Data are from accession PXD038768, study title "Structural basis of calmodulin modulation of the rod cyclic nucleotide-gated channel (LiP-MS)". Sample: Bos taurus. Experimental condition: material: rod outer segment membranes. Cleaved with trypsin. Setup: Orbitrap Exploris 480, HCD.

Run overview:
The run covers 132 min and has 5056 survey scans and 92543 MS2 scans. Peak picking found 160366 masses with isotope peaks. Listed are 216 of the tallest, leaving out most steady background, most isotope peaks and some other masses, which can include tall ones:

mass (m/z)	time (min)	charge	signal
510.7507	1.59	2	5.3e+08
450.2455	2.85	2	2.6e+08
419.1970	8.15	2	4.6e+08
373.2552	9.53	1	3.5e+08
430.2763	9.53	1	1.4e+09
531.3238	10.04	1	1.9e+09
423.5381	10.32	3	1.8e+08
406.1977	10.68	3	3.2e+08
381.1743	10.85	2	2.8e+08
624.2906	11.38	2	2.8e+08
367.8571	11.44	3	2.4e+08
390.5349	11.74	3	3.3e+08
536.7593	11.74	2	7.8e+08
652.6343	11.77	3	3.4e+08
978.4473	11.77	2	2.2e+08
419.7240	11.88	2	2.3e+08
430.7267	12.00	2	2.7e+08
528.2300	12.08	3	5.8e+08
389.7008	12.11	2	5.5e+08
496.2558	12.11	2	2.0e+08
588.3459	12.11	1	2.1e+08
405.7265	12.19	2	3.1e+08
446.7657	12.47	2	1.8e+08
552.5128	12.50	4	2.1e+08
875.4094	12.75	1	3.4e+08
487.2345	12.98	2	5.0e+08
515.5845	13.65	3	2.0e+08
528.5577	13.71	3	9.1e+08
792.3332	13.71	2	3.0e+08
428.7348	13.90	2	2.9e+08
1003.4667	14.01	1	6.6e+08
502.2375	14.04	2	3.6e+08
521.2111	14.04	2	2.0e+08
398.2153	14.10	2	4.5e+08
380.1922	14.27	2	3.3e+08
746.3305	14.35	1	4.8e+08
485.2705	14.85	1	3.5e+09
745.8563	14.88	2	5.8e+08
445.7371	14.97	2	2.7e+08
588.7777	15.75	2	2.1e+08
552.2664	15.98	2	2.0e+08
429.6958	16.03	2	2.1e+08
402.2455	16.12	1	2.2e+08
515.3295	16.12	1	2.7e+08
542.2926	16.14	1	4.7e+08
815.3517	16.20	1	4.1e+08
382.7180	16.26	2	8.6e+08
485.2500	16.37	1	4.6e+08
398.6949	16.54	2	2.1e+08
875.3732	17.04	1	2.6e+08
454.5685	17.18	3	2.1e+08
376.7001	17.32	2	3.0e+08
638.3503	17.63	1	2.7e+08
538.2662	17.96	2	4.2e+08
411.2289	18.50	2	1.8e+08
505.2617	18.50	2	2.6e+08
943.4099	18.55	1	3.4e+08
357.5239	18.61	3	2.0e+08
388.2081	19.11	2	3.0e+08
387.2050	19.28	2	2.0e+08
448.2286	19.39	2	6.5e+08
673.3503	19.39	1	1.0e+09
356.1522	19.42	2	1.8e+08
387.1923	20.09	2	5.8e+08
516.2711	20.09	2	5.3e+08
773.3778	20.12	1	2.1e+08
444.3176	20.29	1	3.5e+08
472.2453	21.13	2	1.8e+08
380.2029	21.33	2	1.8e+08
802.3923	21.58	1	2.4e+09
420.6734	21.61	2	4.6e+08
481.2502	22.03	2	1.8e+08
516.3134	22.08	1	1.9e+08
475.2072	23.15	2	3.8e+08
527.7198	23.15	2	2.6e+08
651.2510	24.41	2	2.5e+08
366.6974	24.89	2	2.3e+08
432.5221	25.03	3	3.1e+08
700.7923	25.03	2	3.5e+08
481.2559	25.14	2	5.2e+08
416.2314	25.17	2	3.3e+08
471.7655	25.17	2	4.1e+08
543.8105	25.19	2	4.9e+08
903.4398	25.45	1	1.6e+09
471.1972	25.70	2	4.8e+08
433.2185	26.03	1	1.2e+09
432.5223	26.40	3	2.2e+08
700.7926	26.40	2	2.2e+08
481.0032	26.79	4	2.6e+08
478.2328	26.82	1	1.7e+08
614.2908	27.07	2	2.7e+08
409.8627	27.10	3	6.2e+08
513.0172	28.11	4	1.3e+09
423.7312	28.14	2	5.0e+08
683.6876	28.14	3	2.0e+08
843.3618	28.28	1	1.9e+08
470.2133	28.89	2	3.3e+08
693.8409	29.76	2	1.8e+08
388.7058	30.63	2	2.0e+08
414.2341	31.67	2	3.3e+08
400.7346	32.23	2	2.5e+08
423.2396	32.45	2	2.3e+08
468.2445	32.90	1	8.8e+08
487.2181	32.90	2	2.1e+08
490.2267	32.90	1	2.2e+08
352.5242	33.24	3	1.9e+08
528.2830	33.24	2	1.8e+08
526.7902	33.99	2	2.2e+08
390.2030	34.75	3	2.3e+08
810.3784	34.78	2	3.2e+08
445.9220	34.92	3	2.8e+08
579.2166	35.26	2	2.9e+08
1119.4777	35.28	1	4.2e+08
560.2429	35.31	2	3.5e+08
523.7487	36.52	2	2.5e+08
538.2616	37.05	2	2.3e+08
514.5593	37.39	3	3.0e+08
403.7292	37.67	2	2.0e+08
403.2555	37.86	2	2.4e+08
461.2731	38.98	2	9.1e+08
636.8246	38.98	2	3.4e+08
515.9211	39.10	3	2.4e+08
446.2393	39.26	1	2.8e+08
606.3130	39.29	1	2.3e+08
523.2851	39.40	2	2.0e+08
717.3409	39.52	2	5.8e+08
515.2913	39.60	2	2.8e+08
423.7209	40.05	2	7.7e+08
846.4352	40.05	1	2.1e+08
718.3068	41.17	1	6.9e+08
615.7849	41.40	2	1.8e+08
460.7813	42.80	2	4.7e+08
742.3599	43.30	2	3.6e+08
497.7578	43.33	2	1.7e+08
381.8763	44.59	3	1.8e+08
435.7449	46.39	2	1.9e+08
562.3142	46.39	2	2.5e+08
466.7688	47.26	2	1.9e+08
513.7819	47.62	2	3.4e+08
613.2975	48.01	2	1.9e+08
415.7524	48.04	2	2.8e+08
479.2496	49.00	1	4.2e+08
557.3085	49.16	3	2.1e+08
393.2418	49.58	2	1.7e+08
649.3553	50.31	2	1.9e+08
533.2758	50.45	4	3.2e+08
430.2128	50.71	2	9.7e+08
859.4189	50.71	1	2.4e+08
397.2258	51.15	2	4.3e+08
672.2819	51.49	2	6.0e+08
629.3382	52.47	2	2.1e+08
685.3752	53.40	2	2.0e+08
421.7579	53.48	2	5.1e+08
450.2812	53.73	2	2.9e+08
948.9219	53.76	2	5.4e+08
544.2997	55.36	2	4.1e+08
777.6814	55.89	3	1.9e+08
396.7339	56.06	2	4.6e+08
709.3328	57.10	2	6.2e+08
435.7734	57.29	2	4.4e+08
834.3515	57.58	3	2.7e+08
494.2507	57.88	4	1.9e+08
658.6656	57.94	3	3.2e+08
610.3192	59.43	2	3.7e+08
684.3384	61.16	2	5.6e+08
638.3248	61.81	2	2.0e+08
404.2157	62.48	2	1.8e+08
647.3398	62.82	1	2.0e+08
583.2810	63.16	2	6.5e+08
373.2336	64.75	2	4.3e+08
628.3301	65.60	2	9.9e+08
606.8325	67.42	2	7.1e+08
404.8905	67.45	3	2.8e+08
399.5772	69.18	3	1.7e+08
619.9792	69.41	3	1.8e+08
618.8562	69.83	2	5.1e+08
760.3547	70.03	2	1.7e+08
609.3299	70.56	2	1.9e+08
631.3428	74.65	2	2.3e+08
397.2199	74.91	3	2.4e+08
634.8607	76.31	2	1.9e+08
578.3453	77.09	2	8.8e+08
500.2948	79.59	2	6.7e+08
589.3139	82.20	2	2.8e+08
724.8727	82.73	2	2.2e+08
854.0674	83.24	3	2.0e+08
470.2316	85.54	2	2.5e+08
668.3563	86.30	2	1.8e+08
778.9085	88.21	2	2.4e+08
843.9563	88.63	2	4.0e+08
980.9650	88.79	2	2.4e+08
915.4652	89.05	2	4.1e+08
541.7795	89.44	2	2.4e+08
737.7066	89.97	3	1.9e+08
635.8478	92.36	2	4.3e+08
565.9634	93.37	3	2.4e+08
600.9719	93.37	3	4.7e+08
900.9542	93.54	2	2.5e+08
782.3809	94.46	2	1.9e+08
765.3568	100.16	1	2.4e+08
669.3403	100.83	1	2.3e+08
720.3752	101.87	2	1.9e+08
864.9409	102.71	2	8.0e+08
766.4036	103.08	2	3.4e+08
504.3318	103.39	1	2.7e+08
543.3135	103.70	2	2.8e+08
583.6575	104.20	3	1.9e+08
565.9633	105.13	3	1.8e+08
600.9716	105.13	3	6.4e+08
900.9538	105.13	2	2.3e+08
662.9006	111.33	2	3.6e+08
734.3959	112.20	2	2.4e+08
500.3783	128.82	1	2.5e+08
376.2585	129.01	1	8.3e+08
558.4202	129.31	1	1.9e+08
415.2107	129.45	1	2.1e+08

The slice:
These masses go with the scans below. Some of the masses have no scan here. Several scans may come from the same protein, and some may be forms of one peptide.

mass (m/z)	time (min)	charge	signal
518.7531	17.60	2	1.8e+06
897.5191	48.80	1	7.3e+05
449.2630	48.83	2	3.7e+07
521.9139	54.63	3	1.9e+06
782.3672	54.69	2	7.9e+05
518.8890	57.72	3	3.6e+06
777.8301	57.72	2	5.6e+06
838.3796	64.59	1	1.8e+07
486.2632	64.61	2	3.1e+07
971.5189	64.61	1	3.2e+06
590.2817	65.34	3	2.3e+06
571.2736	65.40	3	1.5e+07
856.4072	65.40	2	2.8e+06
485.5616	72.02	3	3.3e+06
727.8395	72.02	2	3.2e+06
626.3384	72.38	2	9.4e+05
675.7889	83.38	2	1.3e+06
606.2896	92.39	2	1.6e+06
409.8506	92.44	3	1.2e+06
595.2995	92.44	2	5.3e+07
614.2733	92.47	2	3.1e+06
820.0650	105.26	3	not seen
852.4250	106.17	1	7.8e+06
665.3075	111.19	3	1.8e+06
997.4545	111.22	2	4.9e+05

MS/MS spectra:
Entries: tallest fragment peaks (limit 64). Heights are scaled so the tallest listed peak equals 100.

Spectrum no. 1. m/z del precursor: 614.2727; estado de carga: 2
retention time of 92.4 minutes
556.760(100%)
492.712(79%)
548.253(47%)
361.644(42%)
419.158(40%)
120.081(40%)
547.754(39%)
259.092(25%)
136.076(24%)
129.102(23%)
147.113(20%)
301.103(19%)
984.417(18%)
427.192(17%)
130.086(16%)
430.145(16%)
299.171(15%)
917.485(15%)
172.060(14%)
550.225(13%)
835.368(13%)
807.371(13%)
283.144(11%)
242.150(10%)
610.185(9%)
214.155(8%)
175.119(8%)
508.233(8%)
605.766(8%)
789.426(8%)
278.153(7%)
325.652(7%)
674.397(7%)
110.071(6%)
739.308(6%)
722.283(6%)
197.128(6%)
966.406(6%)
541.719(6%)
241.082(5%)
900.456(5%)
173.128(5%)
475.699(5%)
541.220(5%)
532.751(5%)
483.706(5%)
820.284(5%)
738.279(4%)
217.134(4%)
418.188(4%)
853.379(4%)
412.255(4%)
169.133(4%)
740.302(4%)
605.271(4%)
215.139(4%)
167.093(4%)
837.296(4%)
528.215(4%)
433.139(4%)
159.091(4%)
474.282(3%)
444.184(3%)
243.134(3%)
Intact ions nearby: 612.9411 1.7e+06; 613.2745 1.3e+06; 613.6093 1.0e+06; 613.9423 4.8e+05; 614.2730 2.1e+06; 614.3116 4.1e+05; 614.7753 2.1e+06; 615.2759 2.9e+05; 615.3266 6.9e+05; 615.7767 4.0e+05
Marked peaks: y1 +K = 147.11, y2 +M = 278.15, y8^2 = 508.23, y9^2 +P = 556.76, y1-H2O = 129.10, y1-NH3 = 130.09, y6-NH3 = 738.28, y9-H2O^2 = 547.75, b7-NH3 = 820.28, precursor-H2O^2 = 605.27, precursor-NH3^2 = 605.77, PFLNPD(ca) internal = 722.28, immonium F = 120.08, y9-H2O^2 M+1 = 548.25
Plausible peptides: {"DPFLNPDLMK + a calcium ion in place of two protons (+37.947 Da) (site open)": "90%"}

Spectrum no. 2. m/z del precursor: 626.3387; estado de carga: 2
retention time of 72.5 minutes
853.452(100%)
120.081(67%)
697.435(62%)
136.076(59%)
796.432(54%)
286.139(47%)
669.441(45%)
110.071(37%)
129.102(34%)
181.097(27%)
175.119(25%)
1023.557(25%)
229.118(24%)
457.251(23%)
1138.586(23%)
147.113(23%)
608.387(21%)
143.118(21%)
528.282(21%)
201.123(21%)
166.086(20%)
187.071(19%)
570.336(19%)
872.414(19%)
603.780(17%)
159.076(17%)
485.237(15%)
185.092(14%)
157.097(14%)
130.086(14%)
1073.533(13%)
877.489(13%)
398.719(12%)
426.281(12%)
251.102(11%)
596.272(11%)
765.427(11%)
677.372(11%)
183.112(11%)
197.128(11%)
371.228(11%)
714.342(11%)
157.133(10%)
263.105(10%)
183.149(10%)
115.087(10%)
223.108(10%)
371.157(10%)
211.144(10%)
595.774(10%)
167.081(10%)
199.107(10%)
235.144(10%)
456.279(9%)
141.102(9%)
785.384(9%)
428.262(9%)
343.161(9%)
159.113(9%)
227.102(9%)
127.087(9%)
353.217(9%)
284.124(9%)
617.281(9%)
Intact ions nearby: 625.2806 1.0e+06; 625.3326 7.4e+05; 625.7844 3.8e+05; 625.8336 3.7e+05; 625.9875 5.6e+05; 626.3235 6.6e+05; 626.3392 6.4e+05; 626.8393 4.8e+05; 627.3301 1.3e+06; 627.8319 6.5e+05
Marked peaks: y1 +R = 175.12, y5 = 457.25, y6 +L = 570.34, y8 +PE = 796.43, y8^2 = 398.72, y9 +G = 853.45, y11 +GL = 1023.56, y12 +D = 1138.59, b2 +ID = 229.12, b3 +G = 286.14, a2 = 201.12, GPE internal = 284.12, DGLG internal = 343.16
Plausible peptides: {"IDGLGPELGAGPR": "99%"}

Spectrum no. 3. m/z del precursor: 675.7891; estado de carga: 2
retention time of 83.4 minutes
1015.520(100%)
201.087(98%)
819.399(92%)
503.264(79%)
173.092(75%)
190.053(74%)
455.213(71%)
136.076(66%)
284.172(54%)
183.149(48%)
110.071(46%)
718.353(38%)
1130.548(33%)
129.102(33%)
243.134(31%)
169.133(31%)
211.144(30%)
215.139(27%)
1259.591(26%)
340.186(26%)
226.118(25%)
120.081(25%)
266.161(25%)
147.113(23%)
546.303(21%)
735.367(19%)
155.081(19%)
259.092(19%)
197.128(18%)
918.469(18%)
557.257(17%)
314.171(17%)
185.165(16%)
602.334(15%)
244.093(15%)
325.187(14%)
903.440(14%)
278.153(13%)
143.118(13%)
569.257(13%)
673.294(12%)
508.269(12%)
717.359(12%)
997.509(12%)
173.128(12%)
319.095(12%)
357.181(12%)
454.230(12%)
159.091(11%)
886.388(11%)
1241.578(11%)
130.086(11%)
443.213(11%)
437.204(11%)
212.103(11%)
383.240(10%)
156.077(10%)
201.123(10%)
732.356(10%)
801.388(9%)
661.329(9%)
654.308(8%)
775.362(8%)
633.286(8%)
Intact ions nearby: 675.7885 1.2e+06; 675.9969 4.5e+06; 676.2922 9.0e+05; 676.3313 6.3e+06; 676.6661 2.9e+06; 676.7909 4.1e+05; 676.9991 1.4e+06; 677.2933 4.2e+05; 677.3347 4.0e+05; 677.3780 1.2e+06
Marked peaks: y1 +K = 147.11, y2 +M = 278.15, y4 +PQ = 503.26, y5 +V = 602.33, y6 +D = 717.36, y7 +W = 903.44, b1 +(ac)-M(ox) = 190.05, b2 +E = 319.10, y1-H2O = 129.10, y1-NH3 = 130.09, y7-H2O^2 = 443.21, immonium W = 159.09
Plausible peptides: {"(ac)-M(ox)EEWDVPQMK": "99%"}

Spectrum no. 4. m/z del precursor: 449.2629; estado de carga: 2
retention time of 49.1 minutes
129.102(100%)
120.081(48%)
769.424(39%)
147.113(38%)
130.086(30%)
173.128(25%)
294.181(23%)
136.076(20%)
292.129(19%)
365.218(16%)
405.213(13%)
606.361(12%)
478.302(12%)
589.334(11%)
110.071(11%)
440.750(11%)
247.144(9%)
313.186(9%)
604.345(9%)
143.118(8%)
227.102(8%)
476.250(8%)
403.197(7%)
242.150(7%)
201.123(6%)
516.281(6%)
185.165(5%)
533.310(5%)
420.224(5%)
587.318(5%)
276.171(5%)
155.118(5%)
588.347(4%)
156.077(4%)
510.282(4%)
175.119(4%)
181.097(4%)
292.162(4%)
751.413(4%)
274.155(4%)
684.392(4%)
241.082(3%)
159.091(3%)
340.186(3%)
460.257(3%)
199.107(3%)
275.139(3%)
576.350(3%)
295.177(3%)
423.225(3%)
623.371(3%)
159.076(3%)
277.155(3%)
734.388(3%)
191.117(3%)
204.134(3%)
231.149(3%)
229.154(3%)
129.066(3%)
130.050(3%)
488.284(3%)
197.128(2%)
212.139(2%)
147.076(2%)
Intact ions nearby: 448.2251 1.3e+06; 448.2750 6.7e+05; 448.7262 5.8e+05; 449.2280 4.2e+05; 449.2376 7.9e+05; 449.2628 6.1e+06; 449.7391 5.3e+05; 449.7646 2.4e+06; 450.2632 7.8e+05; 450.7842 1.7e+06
Marked peaks: y1 +K = 147.11, y2 +F = 294.18, y3 +A = 365.22, y4 +L = 478.30, y5 +Q = 606.36, y6 +Y = 769.42, b2 +KY = 292.16, b3 +Q = 420.22, b4 +L = 533.31, b5 +A = 604.35, b6 +F = 751.41, y1-H2O = 129.10, y1-NH3 = 130.09, y2-H2O = 276.17, y2-NH3 = 277.16, y5-NH3 = 589.33, b2-H2O = 274.16, b2-NH3 = 275.14, b3-NH3 = 403.20, b4-NH3 = 516.28, b5-NH3 = 587.32, b6-NH3 = 734.39, a5 = 576.35, precursor-NH3^2 = 440.75, QL internal = 242.15, YQ internal = 292.13, QLA internal = 313.19, YQL internal = 405.21, QLAF internal = 460.26, YQLA internal = 476.25, immonium F = 120.08, immonium Y = 136.08
Plausible peptides: {"KYQLAFK": "99%"}

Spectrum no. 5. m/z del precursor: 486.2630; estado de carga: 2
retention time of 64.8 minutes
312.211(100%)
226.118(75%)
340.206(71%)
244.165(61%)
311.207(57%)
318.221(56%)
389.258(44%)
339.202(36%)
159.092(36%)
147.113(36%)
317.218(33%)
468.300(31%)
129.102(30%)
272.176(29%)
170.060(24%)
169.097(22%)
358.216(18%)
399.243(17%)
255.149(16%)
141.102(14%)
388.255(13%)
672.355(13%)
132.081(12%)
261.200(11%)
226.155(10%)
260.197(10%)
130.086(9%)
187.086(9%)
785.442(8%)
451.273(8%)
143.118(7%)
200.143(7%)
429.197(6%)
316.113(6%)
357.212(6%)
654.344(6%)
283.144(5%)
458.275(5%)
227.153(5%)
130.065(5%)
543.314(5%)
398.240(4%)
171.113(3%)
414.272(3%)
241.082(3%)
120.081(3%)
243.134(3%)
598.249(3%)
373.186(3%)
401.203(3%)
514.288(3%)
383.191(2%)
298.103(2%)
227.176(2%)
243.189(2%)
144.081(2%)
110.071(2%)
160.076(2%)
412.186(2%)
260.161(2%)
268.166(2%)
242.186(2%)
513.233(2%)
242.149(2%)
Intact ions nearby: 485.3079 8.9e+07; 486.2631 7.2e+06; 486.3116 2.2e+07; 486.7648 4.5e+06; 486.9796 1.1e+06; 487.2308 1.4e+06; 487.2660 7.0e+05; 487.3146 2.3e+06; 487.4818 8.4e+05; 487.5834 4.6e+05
Marked peaks: y1 +K = 147.11, y2 +P = 244.17, y4 +GI = 414.27, y5 +E = 543.31, y6 +E = 672.36, y7 +I = 785.44, y1-H2O = 129.10, y1-NH3 = 130.09, y2-H2O = 226.16, y6-H2O = 654.34, a2 = 272.18, immonium W = 159.09
Plausible peptides: {"WIEEGIPK": "99%"}

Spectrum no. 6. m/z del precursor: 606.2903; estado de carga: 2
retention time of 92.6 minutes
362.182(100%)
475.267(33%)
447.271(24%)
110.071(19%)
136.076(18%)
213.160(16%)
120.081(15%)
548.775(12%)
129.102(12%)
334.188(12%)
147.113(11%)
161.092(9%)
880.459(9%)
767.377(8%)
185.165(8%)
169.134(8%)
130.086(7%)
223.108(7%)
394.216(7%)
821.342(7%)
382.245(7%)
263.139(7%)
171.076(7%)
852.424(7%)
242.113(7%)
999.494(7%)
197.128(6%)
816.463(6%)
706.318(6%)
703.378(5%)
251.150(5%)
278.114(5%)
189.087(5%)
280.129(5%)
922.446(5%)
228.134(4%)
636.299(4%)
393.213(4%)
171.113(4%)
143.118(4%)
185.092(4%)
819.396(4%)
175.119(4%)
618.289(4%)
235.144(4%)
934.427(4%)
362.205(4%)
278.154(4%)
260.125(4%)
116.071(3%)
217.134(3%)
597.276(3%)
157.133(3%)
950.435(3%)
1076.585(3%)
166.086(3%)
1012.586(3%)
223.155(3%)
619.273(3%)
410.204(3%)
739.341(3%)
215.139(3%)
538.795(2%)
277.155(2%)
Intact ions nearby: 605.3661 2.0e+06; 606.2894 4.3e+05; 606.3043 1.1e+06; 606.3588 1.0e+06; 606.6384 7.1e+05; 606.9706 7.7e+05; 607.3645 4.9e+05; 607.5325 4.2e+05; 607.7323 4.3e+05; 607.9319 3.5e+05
Compared with scan 1, this peptide measures about 15.96 Da lighter. Shared peaks include scan 1's y1 and y2. Shifted by that mass, divided by the ion's charge: scan 1's y9^2 to 548.78.
Marked peaks: y1 +K = 147.11, y2 +M = 278.15, y6 = 739.34, y7 +L = 852.42, y8 +F = 999.49, y9^2 +P = 548.78, b7 = 821.34, b8 +L = 934.43, y1-H2O = 129.10, y1-NH3 = 130.09, a2 = 185.09, immonium F = 120.08
Plausible peptides: {"DPFLNPDLMK + a sodium ion in place of a proton (+21.982 Da) (site open)": "75%"}

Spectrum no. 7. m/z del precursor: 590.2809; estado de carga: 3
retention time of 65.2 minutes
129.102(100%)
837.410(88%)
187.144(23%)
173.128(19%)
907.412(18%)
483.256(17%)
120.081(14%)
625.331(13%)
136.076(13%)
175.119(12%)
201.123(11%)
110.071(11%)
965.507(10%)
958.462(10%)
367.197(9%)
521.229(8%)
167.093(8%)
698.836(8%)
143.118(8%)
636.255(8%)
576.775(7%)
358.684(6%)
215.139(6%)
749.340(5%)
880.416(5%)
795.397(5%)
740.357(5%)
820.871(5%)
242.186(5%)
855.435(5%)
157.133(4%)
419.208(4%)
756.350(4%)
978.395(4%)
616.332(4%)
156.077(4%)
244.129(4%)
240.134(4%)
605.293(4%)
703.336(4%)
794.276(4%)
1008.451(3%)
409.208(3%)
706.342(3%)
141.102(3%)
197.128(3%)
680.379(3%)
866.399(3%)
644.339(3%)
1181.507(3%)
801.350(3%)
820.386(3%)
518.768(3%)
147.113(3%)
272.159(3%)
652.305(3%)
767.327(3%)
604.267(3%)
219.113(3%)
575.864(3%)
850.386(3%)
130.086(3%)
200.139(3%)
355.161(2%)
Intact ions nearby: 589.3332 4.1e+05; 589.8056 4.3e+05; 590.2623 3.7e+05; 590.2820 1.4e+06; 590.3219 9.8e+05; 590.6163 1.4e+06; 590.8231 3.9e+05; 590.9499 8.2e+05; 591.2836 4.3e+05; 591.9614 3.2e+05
Marked peaks: y1 +R = 175.12, y5 = 680.38, y6 +D = 795.40, y7 +Y = 958.46, y8^2 +H(cam) = 576.78, y10^2 +PF = 698.84, y11^2 +D = 756.35, b2-H2O = 240.13, b3-H2O = 355.16, immonium H = 110.07, immonium F = 120.08, immonium Y = 136.08
Plausible peptides: {"EKDPFH(cam)YDYQTLR": "75%"}

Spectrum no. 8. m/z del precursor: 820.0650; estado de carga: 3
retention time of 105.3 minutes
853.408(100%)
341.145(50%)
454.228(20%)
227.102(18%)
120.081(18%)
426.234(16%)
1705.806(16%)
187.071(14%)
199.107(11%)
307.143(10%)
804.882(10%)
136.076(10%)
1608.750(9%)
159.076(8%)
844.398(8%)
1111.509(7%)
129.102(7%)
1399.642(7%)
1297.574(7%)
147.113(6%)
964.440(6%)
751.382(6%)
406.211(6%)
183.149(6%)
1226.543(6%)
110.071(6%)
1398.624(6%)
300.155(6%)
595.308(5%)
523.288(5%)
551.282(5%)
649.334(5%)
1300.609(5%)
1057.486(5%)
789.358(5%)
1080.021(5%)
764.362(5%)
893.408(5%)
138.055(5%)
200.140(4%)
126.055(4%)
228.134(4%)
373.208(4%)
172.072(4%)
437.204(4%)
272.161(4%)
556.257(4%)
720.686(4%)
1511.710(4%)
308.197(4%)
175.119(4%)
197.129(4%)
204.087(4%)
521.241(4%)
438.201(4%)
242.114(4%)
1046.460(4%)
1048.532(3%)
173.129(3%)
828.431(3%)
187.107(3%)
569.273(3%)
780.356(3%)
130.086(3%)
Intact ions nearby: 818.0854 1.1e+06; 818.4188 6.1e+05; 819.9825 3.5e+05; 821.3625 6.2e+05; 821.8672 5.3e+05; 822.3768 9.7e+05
Marked peaks: y1 +K = 147.11, y2 +C(cam) = 307.14, y3 +V = 406.21, y4 +D = 521.24, y5 +K = 649.33, y6 +D = 764.36, y7 +E = 893.41, y8 +A = 964.44, y9 +F = 1111.51, y9^2 = 556.26, y10 +D = 1226.54, y11 +A = 1297.57, y12 +T = 1398.62, y13 +L = 1511.71, y14 +P = 1608.75, y14^2 = 804.88, y15 +P = 1705.81, y15^2 = 853.41, y19^2 = 1080.02, b2 +DA = 187.07, b3 +I = 300.16, y1-H2O = 129.10, y1-NH3 = 130.09, y7-H2O^2 = 438.20, y15-H2O^2 = 844.40, a2 = 159.08, a3 = 272.16, PE-CO internal = 199.11, NL-CO internal = 200.14, PE internal = 227.10, NL internal = 228.13, LPP internal = 308.20, PEN internal = 341.15, IPEN internal = 454.23, PENLP internal = 551.28, PPLTAD internal = 595.31, immonium F = 120.08
Plausible peptides: {"DAIPENLPPLTADFAEDKDVC(cam)K": "99%"}

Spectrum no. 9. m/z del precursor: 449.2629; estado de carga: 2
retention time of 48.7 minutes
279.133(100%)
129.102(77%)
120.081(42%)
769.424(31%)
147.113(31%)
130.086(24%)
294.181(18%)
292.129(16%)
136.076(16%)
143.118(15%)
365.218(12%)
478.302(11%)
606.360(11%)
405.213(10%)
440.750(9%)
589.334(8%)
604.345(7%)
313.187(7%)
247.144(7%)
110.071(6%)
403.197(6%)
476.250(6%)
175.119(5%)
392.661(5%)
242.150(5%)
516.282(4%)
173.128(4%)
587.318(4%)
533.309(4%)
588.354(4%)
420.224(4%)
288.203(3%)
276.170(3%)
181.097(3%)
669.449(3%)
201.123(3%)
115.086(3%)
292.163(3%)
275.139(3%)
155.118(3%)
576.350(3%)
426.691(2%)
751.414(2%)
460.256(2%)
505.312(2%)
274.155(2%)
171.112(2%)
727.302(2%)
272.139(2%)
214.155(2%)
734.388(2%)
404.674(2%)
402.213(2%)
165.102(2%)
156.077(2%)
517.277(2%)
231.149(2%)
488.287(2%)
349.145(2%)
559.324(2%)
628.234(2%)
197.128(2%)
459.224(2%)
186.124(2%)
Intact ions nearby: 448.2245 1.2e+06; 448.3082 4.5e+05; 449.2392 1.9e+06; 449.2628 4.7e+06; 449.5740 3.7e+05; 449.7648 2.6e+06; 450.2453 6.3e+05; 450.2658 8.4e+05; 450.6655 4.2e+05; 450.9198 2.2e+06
The same precursor as scan 4 and at about the same time. Recurring here: scan 4's b5, b6, y1, y2, y3, y4, y5 and y6.
Marked peaks: y1 +K = 147.11, y2 +F = 294.18, y3 +A = 365.22, y4 +L = 478.30, y5 +Q = 606.36, y6 +Y = 769.42, b2 +KY = 292.16, b3 +Q = 420.22, b4 +L = 533.31, b5 +A = 604.35, b6 +F = 751.41, y1-H2O = 129.10, y1-NH3 = 130.09, y2-H2O = 276.17, y5-NH3 = 589.33, b2-H2O = 274.16, b2-NH3 = 275.14, b3-H2O = 402.21, b3-NH3 = 403.20, b4-NH3 = 516.28, b5-NH3 = 587.32, b6-NH3 = 734.39, a4 = 505.31, a5 = 576.35, precursor-NH3^2 = 440.75, QL-CO internal = 214.16, QL internal = 242.15, YQ internal = 292.13, QLA internal = 313.19, YQL internal = 405.21, QLAF internal = 460.26, YQLA internal = 476.25, immonium F = 120.08, immonium Y = 136.08
Plausible peptides: {"KYQLAFK": "99%"}

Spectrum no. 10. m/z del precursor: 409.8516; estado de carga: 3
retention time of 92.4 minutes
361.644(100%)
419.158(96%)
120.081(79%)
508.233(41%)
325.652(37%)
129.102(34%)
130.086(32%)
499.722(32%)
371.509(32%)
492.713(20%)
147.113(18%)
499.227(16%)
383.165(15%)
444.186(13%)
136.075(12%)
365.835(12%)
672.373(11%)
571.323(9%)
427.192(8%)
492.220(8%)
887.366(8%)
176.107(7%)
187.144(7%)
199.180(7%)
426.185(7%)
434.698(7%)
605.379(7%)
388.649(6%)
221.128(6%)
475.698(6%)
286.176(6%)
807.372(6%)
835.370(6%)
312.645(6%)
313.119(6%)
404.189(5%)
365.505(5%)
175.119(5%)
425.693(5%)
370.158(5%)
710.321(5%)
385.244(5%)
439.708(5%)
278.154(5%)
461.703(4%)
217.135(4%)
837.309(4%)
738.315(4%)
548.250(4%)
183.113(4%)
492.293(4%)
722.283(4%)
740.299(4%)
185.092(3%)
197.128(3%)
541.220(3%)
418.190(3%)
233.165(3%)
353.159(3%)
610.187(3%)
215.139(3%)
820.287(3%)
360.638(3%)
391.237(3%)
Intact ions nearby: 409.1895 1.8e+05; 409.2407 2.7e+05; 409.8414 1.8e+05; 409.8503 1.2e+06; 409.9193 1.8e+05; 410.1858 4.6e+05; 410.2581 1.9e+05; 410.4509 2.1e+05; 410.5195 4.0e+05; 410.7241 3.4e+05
The same neutral mass as scan 1, in a different charge state and at about the same time. The peaks in common include scan 1's y1, y2 and y8^2.
Marked peaks: y1 +K = 147.11, y2 +M = 278.15, y3 +L = 391.24, y7^2 = 434.70, y8^2 +F = 508.23, y9^3 +P = 371.51, b7 = 837.31, y1-H2O = 129.10, y1-NH3 = 130.09, y7-H2O^2 = 425.69, y7-NH3^2 = 426.19, y8-H2O^2 = 499.23, y8-NH3^2 = 499.72, y9-NH3^2 = 548.25, b7-NH3 = 820.29, a2 = 185.09, PFLNPD(ca) internal = 722.28, immonium F = 120.08
Plausible peptides: {"DPFLNPDLMK with a calcium ion in place of two protons (+37.947 Da) (unlocalised)": "90%"}

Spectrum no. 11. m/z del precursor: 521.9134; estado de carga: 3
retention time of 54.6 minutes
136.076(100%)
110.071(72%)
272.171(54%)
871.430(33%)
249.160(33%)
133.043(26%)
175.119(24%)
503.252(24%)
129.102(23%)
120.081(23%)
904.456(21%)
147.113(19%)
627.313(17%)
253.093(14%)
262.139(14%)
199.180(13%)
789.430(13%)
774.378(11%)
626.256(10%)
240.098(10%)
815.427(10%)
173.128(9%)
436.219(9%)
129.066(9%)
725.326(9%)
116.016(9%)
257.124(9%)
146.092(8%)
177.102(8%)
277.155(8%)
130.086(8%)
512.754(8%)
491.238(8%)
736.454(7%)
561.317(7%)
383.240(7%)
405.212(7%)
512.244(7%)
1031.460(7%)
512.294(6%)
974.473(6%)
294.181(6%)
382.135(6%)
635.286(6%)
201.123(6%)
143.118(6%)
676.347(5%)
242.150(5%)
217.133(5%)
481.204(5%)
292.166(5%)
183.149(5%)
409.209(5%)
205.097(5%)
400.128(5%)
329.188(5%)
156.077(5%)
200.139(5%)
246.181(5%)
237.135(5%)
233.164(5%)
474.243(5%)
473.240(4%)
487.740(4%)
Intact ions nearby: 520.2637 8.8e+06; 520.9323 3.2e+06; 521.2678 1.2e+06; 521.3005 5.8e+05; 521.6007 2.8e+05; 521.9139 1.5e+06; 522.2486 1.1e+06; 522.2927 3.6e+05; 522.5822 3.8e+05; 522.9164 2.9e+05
Marked peaks: y1 +K = 147.11, y2 +V = 246.18, y3 +H = 383.24, y5 +DE = 627.31, y6 +F = 774.38, y7 +P = 871.43, y7^2 = 436.22, y8 +C(cam) = 1031.46, b2 +YL = 277.16, b3 +Q = 405.21, y1-H2O = 129.10, y1-NH3 = 130.09, y10-H2O^2 = 635.29, a2 = 249.16, HV internal = 237.14, LQ internal = 242.15, QQ internal = 257.12, DEH internal = 382.14, DEHV internal = 481.20, PFDEH internal = 626.26, PFDEHV internal = 725.33, immonium H = 110.07, immonium F = 120.08, immonium C(cam) = 133.04, immonium Y = 136.08
Plausible peptides: {"YLQQC(cam)PFDEHVK": "99%"}

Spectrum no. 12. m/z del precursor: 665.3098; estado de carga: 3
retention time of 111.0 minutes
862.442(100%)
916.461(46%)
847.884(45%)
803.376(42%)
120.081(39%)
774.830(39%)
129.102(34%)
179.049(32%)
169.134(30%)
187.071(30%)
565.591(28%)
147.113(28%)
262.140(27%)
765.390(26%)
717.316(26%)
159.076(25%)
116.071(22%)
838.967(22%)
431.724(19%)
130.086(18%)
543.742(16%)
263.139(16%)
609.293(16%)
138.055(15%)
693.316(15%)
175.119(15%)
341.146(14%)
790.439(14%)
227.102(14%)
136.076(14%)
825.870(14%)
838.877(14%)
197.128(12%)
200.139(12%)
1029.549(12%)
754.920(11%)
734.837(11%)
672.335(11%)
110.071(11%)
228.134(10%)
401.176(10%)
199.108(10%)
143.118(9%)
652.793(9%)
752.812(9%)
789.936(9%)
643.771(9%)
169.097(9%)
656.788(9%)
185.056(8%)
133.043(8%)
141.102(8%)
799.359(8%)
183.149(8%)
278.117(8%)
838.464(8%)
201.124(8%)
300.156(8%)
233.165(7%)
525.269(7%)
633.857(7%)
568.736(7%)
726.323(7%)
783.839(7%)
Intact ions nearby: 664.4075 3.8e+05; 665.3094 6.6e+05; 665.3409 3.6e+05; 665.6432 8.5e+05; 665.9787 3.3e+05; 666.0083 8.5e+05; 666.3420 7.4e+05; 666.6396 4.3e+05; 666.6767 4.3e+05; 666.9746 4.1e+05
Marked peaks: y1 +K = 147.11, y2 +D = 262.14, y5 +FAE = 609.29, y13^2 = 734.84, y14^2 +E = 799.36, y15^2 +P = 847.88, y15^3 = 565.59, b2 +DA = 187.07, b3 +I = 300.16, y1-H2O = 129.10, y1-NH3 = 130.09, y13-NH3^2 = 726.32, y15-H2O^2 = 838.88, a2 = 159.08, PEN internal = 341.15, immonium F = 120.08
Plausible peptides: {"DAIPENLPPLTADFAEDK and a potassium ion in place of a proton (+37.956 Da), position not fixed by the fragments": "40%"}

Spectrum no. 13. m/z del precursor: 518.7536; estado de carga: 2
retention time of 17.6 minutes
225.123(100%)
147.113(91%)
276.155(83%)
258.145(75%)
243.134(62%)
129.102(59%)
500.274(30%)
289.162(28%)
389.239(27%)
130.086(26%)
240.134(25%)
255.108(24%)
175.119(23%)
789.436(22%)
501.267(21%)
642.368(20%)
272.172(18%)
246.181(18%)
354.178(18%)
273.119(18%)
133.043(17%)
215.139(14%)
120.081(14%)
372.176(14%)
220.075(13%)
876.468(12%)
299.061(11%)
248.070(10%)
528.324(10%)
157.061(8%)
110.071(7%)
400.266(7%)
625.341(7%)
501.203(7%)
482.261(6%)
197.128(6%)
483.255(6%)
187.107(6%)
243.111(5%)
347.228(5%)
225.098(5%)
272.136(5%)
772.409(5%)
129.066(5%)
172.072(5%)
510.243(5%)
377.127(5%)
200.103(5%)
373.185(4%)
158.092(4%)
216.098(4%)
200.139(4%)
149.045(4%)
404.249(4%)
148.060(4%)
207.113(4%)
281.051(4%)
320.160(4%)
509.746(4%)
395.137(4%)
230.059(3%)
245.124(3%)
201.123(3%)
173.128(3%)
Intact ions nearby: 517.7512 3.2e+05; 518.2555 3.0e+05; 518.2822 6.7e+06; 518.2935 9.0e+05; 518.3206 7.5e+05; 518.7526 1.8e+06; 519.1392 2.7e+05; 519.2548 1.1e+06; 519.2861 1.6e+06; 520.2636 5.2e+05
Marked peaks: y1 +R = 175.12, y2 +P = 272.17, y3 +K = 400.27, y4 +Q = 528.32, y5 +N = 642.37, y6 +F = 789.44, y7 +S = 876.47, b2 +C(cam)S = 248.07, b3 +F = 395.14, y1-NH3 = 158.09, y5-NH3 = 625.34, y6-NH3 = 772.41, b2-H2O = 230.06, b3-H2O = 377.13, a1 = 133.04, a2 = 220.08, precursor-H2O^2 = 509.75, precursor-NH3^2 = 510.24, immonium F = 120.08
Plausible peptides: {"C(cam)SFNQKPR": "99%"}

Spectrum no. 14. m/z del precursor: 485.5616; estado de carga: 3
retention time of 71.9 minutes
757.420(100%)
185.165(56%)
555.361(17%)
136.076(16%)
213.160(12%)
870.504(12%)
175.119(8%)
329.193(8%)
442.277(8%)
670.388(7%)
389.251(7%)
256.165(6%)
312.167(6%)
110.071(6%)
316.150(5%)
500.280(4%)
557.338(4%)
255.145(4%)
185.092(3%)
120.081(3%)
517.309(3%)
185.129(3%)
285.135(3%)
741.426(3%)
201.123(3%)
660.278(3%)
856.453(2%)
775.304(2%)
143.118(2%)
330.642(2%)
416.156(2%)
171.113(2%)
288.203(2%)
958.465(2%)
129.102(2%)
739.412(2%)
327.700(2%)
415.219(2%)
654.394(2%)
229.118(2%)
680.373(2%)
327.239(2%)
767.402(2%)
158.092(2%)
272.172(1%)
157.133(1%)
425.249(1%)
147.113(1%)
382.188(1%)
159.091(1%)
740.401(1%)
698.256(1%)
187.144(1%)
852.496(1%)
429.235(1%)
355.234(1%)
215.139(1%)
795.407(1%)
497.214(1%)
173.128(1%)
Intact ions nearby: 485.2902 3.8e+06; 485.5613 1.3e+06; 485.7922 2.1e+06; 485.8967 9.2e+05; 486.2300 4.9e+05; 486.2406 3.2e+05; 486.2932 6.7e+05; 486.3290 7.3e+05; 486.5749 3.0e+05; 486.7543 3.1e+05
Marked peaks: y1 +R = 175.12, y2 +L = 288.20, y3 +T = 389.25, y4 +Q = 517.31, y5 +Y = 680.37, y6 +D = 795.41, y7 +Y = 958.47, b4 = 497.21, b5 +Y = 660.28, b5^2 = 330.64, b6 +D = 775.30, y1-NH3 = 158.09, y4-NH3 = 500.28, a2 = 185.09, immonium H = 110.07, immonium F = 120.08, immonium Y = 136.08
Plausible peptides: {"DPFHYDYQTLR": "99%"}
Probable co-eluting peptide: VISDLLGPR, charge 2, m/z 485.29; its peaks: b2 = 213.16, y2 = 272.17, y3 = 329.19, b4 = 415.22, y4 = 442.28, y5 = 555.36, y6 = 670.39, y7 = 757.42, y8 = 870.50

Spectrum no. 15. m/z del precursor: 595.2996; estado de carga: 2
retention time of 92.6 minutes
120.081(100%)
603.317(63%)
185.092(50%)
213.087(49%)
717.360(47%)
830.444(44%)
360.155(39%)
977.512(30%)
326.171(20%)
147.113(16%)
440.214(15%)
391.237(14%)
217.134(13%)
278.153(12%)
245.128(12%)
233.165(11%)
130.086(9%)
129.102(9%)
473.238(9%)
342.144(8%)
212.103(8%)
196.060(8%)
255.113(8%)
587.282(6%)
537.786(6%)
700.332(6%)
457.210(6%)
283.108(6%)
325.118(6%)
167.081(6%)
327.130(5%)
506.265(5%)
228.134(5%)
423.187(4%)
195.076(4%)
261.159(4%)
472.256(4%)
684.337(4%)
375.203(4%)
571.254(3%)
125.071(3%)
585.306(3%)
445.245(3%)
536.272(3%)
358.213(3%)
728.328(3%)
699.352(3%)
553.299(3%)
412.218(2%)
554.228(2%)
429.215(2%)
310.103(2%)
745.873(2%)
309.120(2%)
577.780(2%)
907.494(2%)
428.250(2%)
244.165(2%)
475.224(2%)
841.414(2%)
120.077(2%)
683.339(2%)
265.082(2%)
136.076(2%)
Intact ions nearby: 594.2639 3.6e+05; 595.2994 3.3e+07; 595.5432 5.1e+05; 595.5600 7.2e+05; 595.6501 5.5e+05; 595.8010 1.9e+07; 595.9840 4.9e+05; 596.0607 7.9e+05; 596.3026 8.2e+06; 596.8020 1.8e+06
Relative to scan 1, the neutral mass is about 37.95 Da lighter. The peaks in common include scan 1's y1 and y2. Moved by the same mass, divided by the ion's charge: that scan's y9^2 to 537.79.
Marked peaks: y1 +K = 147.11, y2 +M = 278.15, y3 +L = 391.24, y4 +D = 506.27, y5 +P = 603.32, y6 +N = 717.36, y7 +L = 830.44, y8 +F = 977.51, y9^2 +P = 537.79, b2 +DP = 213.09, b3 +F = 360.16, b4 +L = 473.24, b5 +N = 587.28, b6 +P = 684.34, y1-H2O = 129.10, y1-NH3 = 130.09, y5-H2O = 585.31, y6-H2O = 699.35, y6-NH3 = 700.33, b2-H2O = 195.08, b3-H2O = 342.14, a2 = 185.09, a4 = 445.25, NP internal = 212.10, PF-CO internal = 217.13, LN internal = 228.13, FL-CO internal = 233.17, PF internal = 245.13, FL internal = 261.16, PDL internal = 326.17, NPD internal = 327.13, PFL internal = 358.21, FLN internal = 375.20, LNPD internal = 440.21, PDLM internal = 457.21, PFLN internal = 472.26, immonium F = 120.08
Plausible peptides: {"DPFLNPDLMK": "99%"}

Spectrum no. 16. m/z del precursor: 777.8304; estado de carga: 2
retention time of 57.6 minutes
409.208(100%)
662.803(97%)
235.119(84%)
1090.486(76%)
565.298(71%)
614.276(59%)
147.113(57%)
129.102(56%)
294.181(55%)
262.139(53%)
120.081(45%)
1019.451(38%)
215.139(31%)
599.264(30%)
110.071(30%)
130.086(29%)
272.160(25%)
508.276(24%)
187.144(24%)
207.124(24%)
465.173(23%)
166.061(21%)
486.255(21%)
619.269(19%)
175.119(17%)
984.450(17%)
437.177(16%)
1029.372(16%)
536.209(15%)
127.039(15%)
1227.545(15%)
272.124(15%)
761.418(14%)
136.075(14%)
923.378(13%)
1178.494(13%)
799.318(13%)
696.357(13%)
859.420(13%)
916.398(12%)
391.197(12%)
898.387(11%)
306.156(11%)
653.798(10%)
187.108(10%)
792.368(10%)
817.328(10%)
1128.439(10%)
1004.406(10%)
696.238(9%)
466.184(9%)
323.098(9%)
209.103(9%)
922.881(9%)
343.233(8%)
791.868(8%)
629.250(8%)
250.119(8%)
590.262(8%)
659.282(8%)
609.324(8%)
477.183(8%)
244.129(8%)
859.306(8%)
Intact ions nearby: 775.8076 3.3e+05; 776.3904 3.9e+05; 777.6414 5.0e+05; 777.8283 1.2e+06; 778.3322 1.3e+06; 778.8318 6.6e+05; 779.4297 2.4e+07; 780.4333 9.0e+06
Marked peaks: y1 +K = 147.11, y2 +D = 262.14, y3 +F = 409.21, y4 +V = 508.28, y5 +T = 609.32, y6 +S = 696.36, y7 +Y = 859.42, y8 +C(cam) = 1019.45, y9 +A = 1090.49, y10 +H = 1227.55, y10^2 = 614.28, y11^2 +P = 662.80, b4 = 465.17, b5 +A = 536.21, b6 +C(cam) = 696.24, b7 +Y = 859.31, y1-H2O = 129.10, y1-NH3 = 130.09, y2-H2O = 244.13, y3-H2O = 391.20, y11-H2O^2 = 653.80, b9-H2O = 1029.37, b10-H2O = 1128.44, a4 = 437.18, PH-CO internal = 207.12, HA internal = 209.10, PH internal = 235.12, PHA internal = 306.16, PHAC(cam) internal = 466.18, PHAC(cam)Y internal = 629.25, immonium H = 110.07, immonium F = 120.08, immonium Y = 136.08
Plausible peptides: {"DDPHAC(cam)YSTVFDK": "99%"}

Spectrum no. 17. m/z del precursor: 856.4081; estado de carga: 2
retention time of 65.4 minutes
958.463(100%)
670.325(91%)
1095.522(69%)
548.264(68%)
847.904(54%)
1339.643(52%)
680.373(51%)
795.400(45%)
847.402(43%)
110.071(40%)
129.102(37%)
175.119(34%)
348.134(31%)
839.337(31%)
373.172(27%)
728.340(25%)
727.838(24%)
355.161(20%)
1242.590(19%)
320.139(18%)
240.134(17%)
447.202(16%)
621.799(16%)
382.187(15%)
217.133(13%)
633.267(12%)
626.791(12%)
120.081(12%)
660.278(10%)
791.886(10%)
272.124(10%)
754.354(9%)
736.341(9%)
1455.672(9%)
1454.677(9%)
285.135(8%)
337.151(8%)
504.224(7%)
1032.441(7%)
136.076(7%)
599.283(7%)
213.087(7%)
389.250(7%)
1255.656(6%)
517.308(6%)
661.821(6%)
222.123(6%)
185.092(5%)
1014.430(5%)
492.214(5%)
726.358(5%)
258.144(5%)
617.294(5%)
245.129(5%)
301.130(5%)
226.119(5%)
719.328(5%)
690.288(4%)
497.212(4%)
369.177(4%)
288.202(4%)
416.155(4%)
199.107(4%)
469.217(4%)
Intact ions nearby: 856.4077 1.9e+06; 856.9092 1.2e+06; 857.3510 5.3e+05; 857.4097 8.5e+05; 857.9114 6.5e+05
Compared with scan 14, the neutral mass is about 257.14 Da heavier. Recurring here: scan 14's y1, y2, y3, y4, y5, y6 and y7. Moved by the same mass: that scan's b4 to 754.35 (b6 here), b6 to 1032.44 (b8 here).
Marked peaks: y1 +R = 175.12, y2 +L = 288.20, y3 +T = 389.25, y4 +Q = 517.31, y5 +Y = 680.37, y6 +D = 795.40, y7 +Y = 958.46, y8 +H = 1095.52, y8^2 = 548.26, y9 +F = 1242.59, y9^2 = 621.80, y10 +P = 1339.64, y10^2 = 670.33, y11 +D = 1454.68, y11^2 = 727.84, y12^2 +K = 791.89, b2 +EK = 258.14, b3 +D = 373.17, b5 +PF = 617.29, b6 +H = 754.35, b8 +YD = 1032.44, y11-NH3^2 = 719.33, b2-H2O = 240.13, b3-H2O = 355.16, b5-H2O = 599.28, b6-H2O = 736.34, b8-H2O = 1014.43, a6 = 726.36, precursor-H2O^2 = 847.40, DP-CO internal = 185.09, DP internal = 213.09, PF-CO internal = 217.13, PF internal = 245.13, FH internal = 285.14, HY internal = 301.13, PFH internal = 382.19, HYD internal = 416.16, DPFH internal = 497.21, PFHYD internal = 660.28, immonium H = 110.07, immonium F = 120.08, immonium Y = 136.08, y11^2 M+1 = 728.34, precursor-H2O^2 M+1 = 847.90, y11 M+1 = 1455.67
Plausible peptides: {"EKDPFHYDYQTLR": "99%"}

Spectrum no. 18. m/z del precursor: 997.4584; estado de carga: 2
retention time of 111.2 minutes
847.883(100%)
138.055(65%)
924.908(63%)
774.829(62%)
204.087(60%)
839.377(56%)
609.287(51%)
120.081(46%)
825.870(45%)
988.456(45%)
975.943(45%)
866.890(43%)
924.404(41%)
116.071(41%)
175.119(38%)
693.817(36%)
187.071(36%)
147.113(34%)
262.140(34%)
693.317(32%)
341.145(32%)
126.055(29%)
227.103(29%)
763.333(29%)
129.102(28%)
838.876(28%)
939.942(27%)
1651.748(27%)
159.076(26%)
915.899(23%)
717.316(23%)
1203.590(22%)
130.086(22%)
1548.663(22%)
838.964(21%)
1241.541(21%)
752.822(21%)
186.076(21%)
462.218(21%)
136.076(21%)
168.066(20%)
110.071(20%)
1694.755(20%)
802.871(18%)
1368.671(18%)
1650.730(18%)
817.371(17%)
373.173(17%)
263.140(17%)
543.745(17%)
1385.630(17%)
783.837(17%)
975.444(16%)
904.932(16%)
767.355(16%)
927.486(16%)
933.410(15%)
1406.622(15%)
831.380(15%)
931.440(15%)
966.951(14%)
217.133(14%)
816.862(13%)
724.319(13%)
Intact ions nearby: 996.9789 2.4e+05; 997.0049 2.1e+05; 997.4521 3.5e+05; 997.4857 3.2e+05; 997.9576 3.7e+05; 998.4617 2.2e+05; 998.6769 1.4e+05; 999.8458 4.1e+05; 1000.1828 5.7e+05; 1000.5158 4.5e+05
Against scan 8, this peptide measures about 464.27 Da lighter. Recurring here: scan 8's b2 and y1. Moved by the same mass, divided by the ion's charge: that scan's y19^2 to 847.88 (y15^2 here).
Marked peaks: y1 +K = 147.11, y2 +D = 262.14, y4 +AE = 462.22, y5 +F = 609.29, y6 +D = 724.32, y11 = 1203.59, y15 = 1694.76, y15^2 = 847.88, y17^2 +AI = 939.94, b2 +DA = 187.07, b13 = 1385.63, y1-H2O = 129.10, y1-NH3 = 130.09, y3-H2O = 373.17, y15-H2O^2 = 838.88, y15-NH3^2 = 839.38, a2 = 159.08, precursor-H2O^2 = 988.46, immonium F = 120.08
Plausible peptides: {"DAIPENLPPLTADFAEDK, carrying a calcium ion in place of two protons (+37.947 Da) at an undetermined site": "90%"}

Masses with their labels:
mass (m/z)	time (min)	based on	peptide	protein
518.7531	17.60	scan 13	C(cam)SFNQKPR	FXYD6
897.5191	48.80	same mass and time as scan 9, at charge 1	KYQLAFK	GNG13
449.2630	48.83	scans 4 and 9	KYQLAFK	GNG13
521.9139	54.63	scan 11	YLQQC(cam)PFDEHVK	ALB
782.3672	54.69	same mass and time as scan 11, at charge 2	YLQQC(cam)PFDEHVK	ALB
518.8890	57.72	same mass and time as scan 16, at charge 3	DDPHAC(cam)YSTVFDK	ALB
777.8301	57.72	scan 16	DDPHAC(cam)YSTVFDK	ALB
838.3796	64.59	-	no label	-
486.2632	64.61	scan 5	WIEEGIPK	GNG13
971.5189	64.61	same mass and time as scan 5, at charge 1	WIEEGIPK	GNG13
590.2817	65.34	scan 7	EKDPFH(cam)YDYQTLR (uncertain)	FXYD6, if the peptide is right
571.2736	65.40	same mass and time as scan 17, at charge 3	EKDPFHYDYQTLR	FXYD6
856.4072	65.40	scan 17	EKDPFHYDYQTLR	FXYD6
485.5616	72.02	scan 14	DPFHYDYQTLR	FXYD6
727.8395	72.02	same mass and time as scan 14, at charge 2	DPFHYDYQTLR	FXYD6
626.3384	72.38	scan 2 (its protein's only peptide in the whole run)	IDGLGPELGAGPR	TMEM221 (rests on one peptide)
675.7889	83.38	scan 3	(ac)-M(ox)EEWDVPQMK	GNG13
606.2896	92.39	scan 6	DPFLNPDLMK with a sodium ion in place of a proton (+21.982 Da) (unlocalised) (uncertain)	GNG13, if the peptide is right
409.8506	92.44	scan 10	DPFLNPDLMK plus a calcium ion in place of two protons (+37.947 Da), site not determined	GNG13
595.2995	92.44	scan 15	DPFLNPDLMK	GNG13
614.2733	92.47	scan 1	DPFLNPDLMK + a calcium ion in place of two protons (+37.947 Da) (site open)	GNG13
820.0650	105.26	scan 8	DAIPENLPPLTADFAEDKDVC(cam)K	ALB
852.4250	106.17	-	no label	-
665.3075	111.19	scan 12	DAIPENLPPLTADFAEDK, carrying a potassium ion in place of a proton (+37.956 Da) at an undetermined site (only a guess)	ALB, if the peptide is right
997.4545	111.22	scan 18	DAIPENLPPLTADFAEDK with a calcium ion in place of two protons (+37.947 Da) (unlocalised)	ALB

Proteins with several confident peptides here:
- Scans 1, 3, 4, 5, 9, 10 and 15: 4 peptides of Guanine nucleotide-binding protein G(I)/G(S)/G(O) subunit gamma-13 (GNG13, E1B8Q3). These scans cover residues 1-10, 17-23 and 37-54 of its 67 residues. Scan 6 may belong here too.
- Scans 8, 11, 16 and 18: 4 peptides of Albumin (ALB, P02769). These scans cover residues 54-65, 319-340 and 387-399 of its 607 residues. Scan 12 may belong here too.
- Scans 13, 14 and 17: 3 peptides of FXYD domain-containing ion transport regulator 6 (FXYD6, Q3MHZ5). These scans cover residues 26-38 and 63-70 of its 95 residues. Scan 7 may belong here too.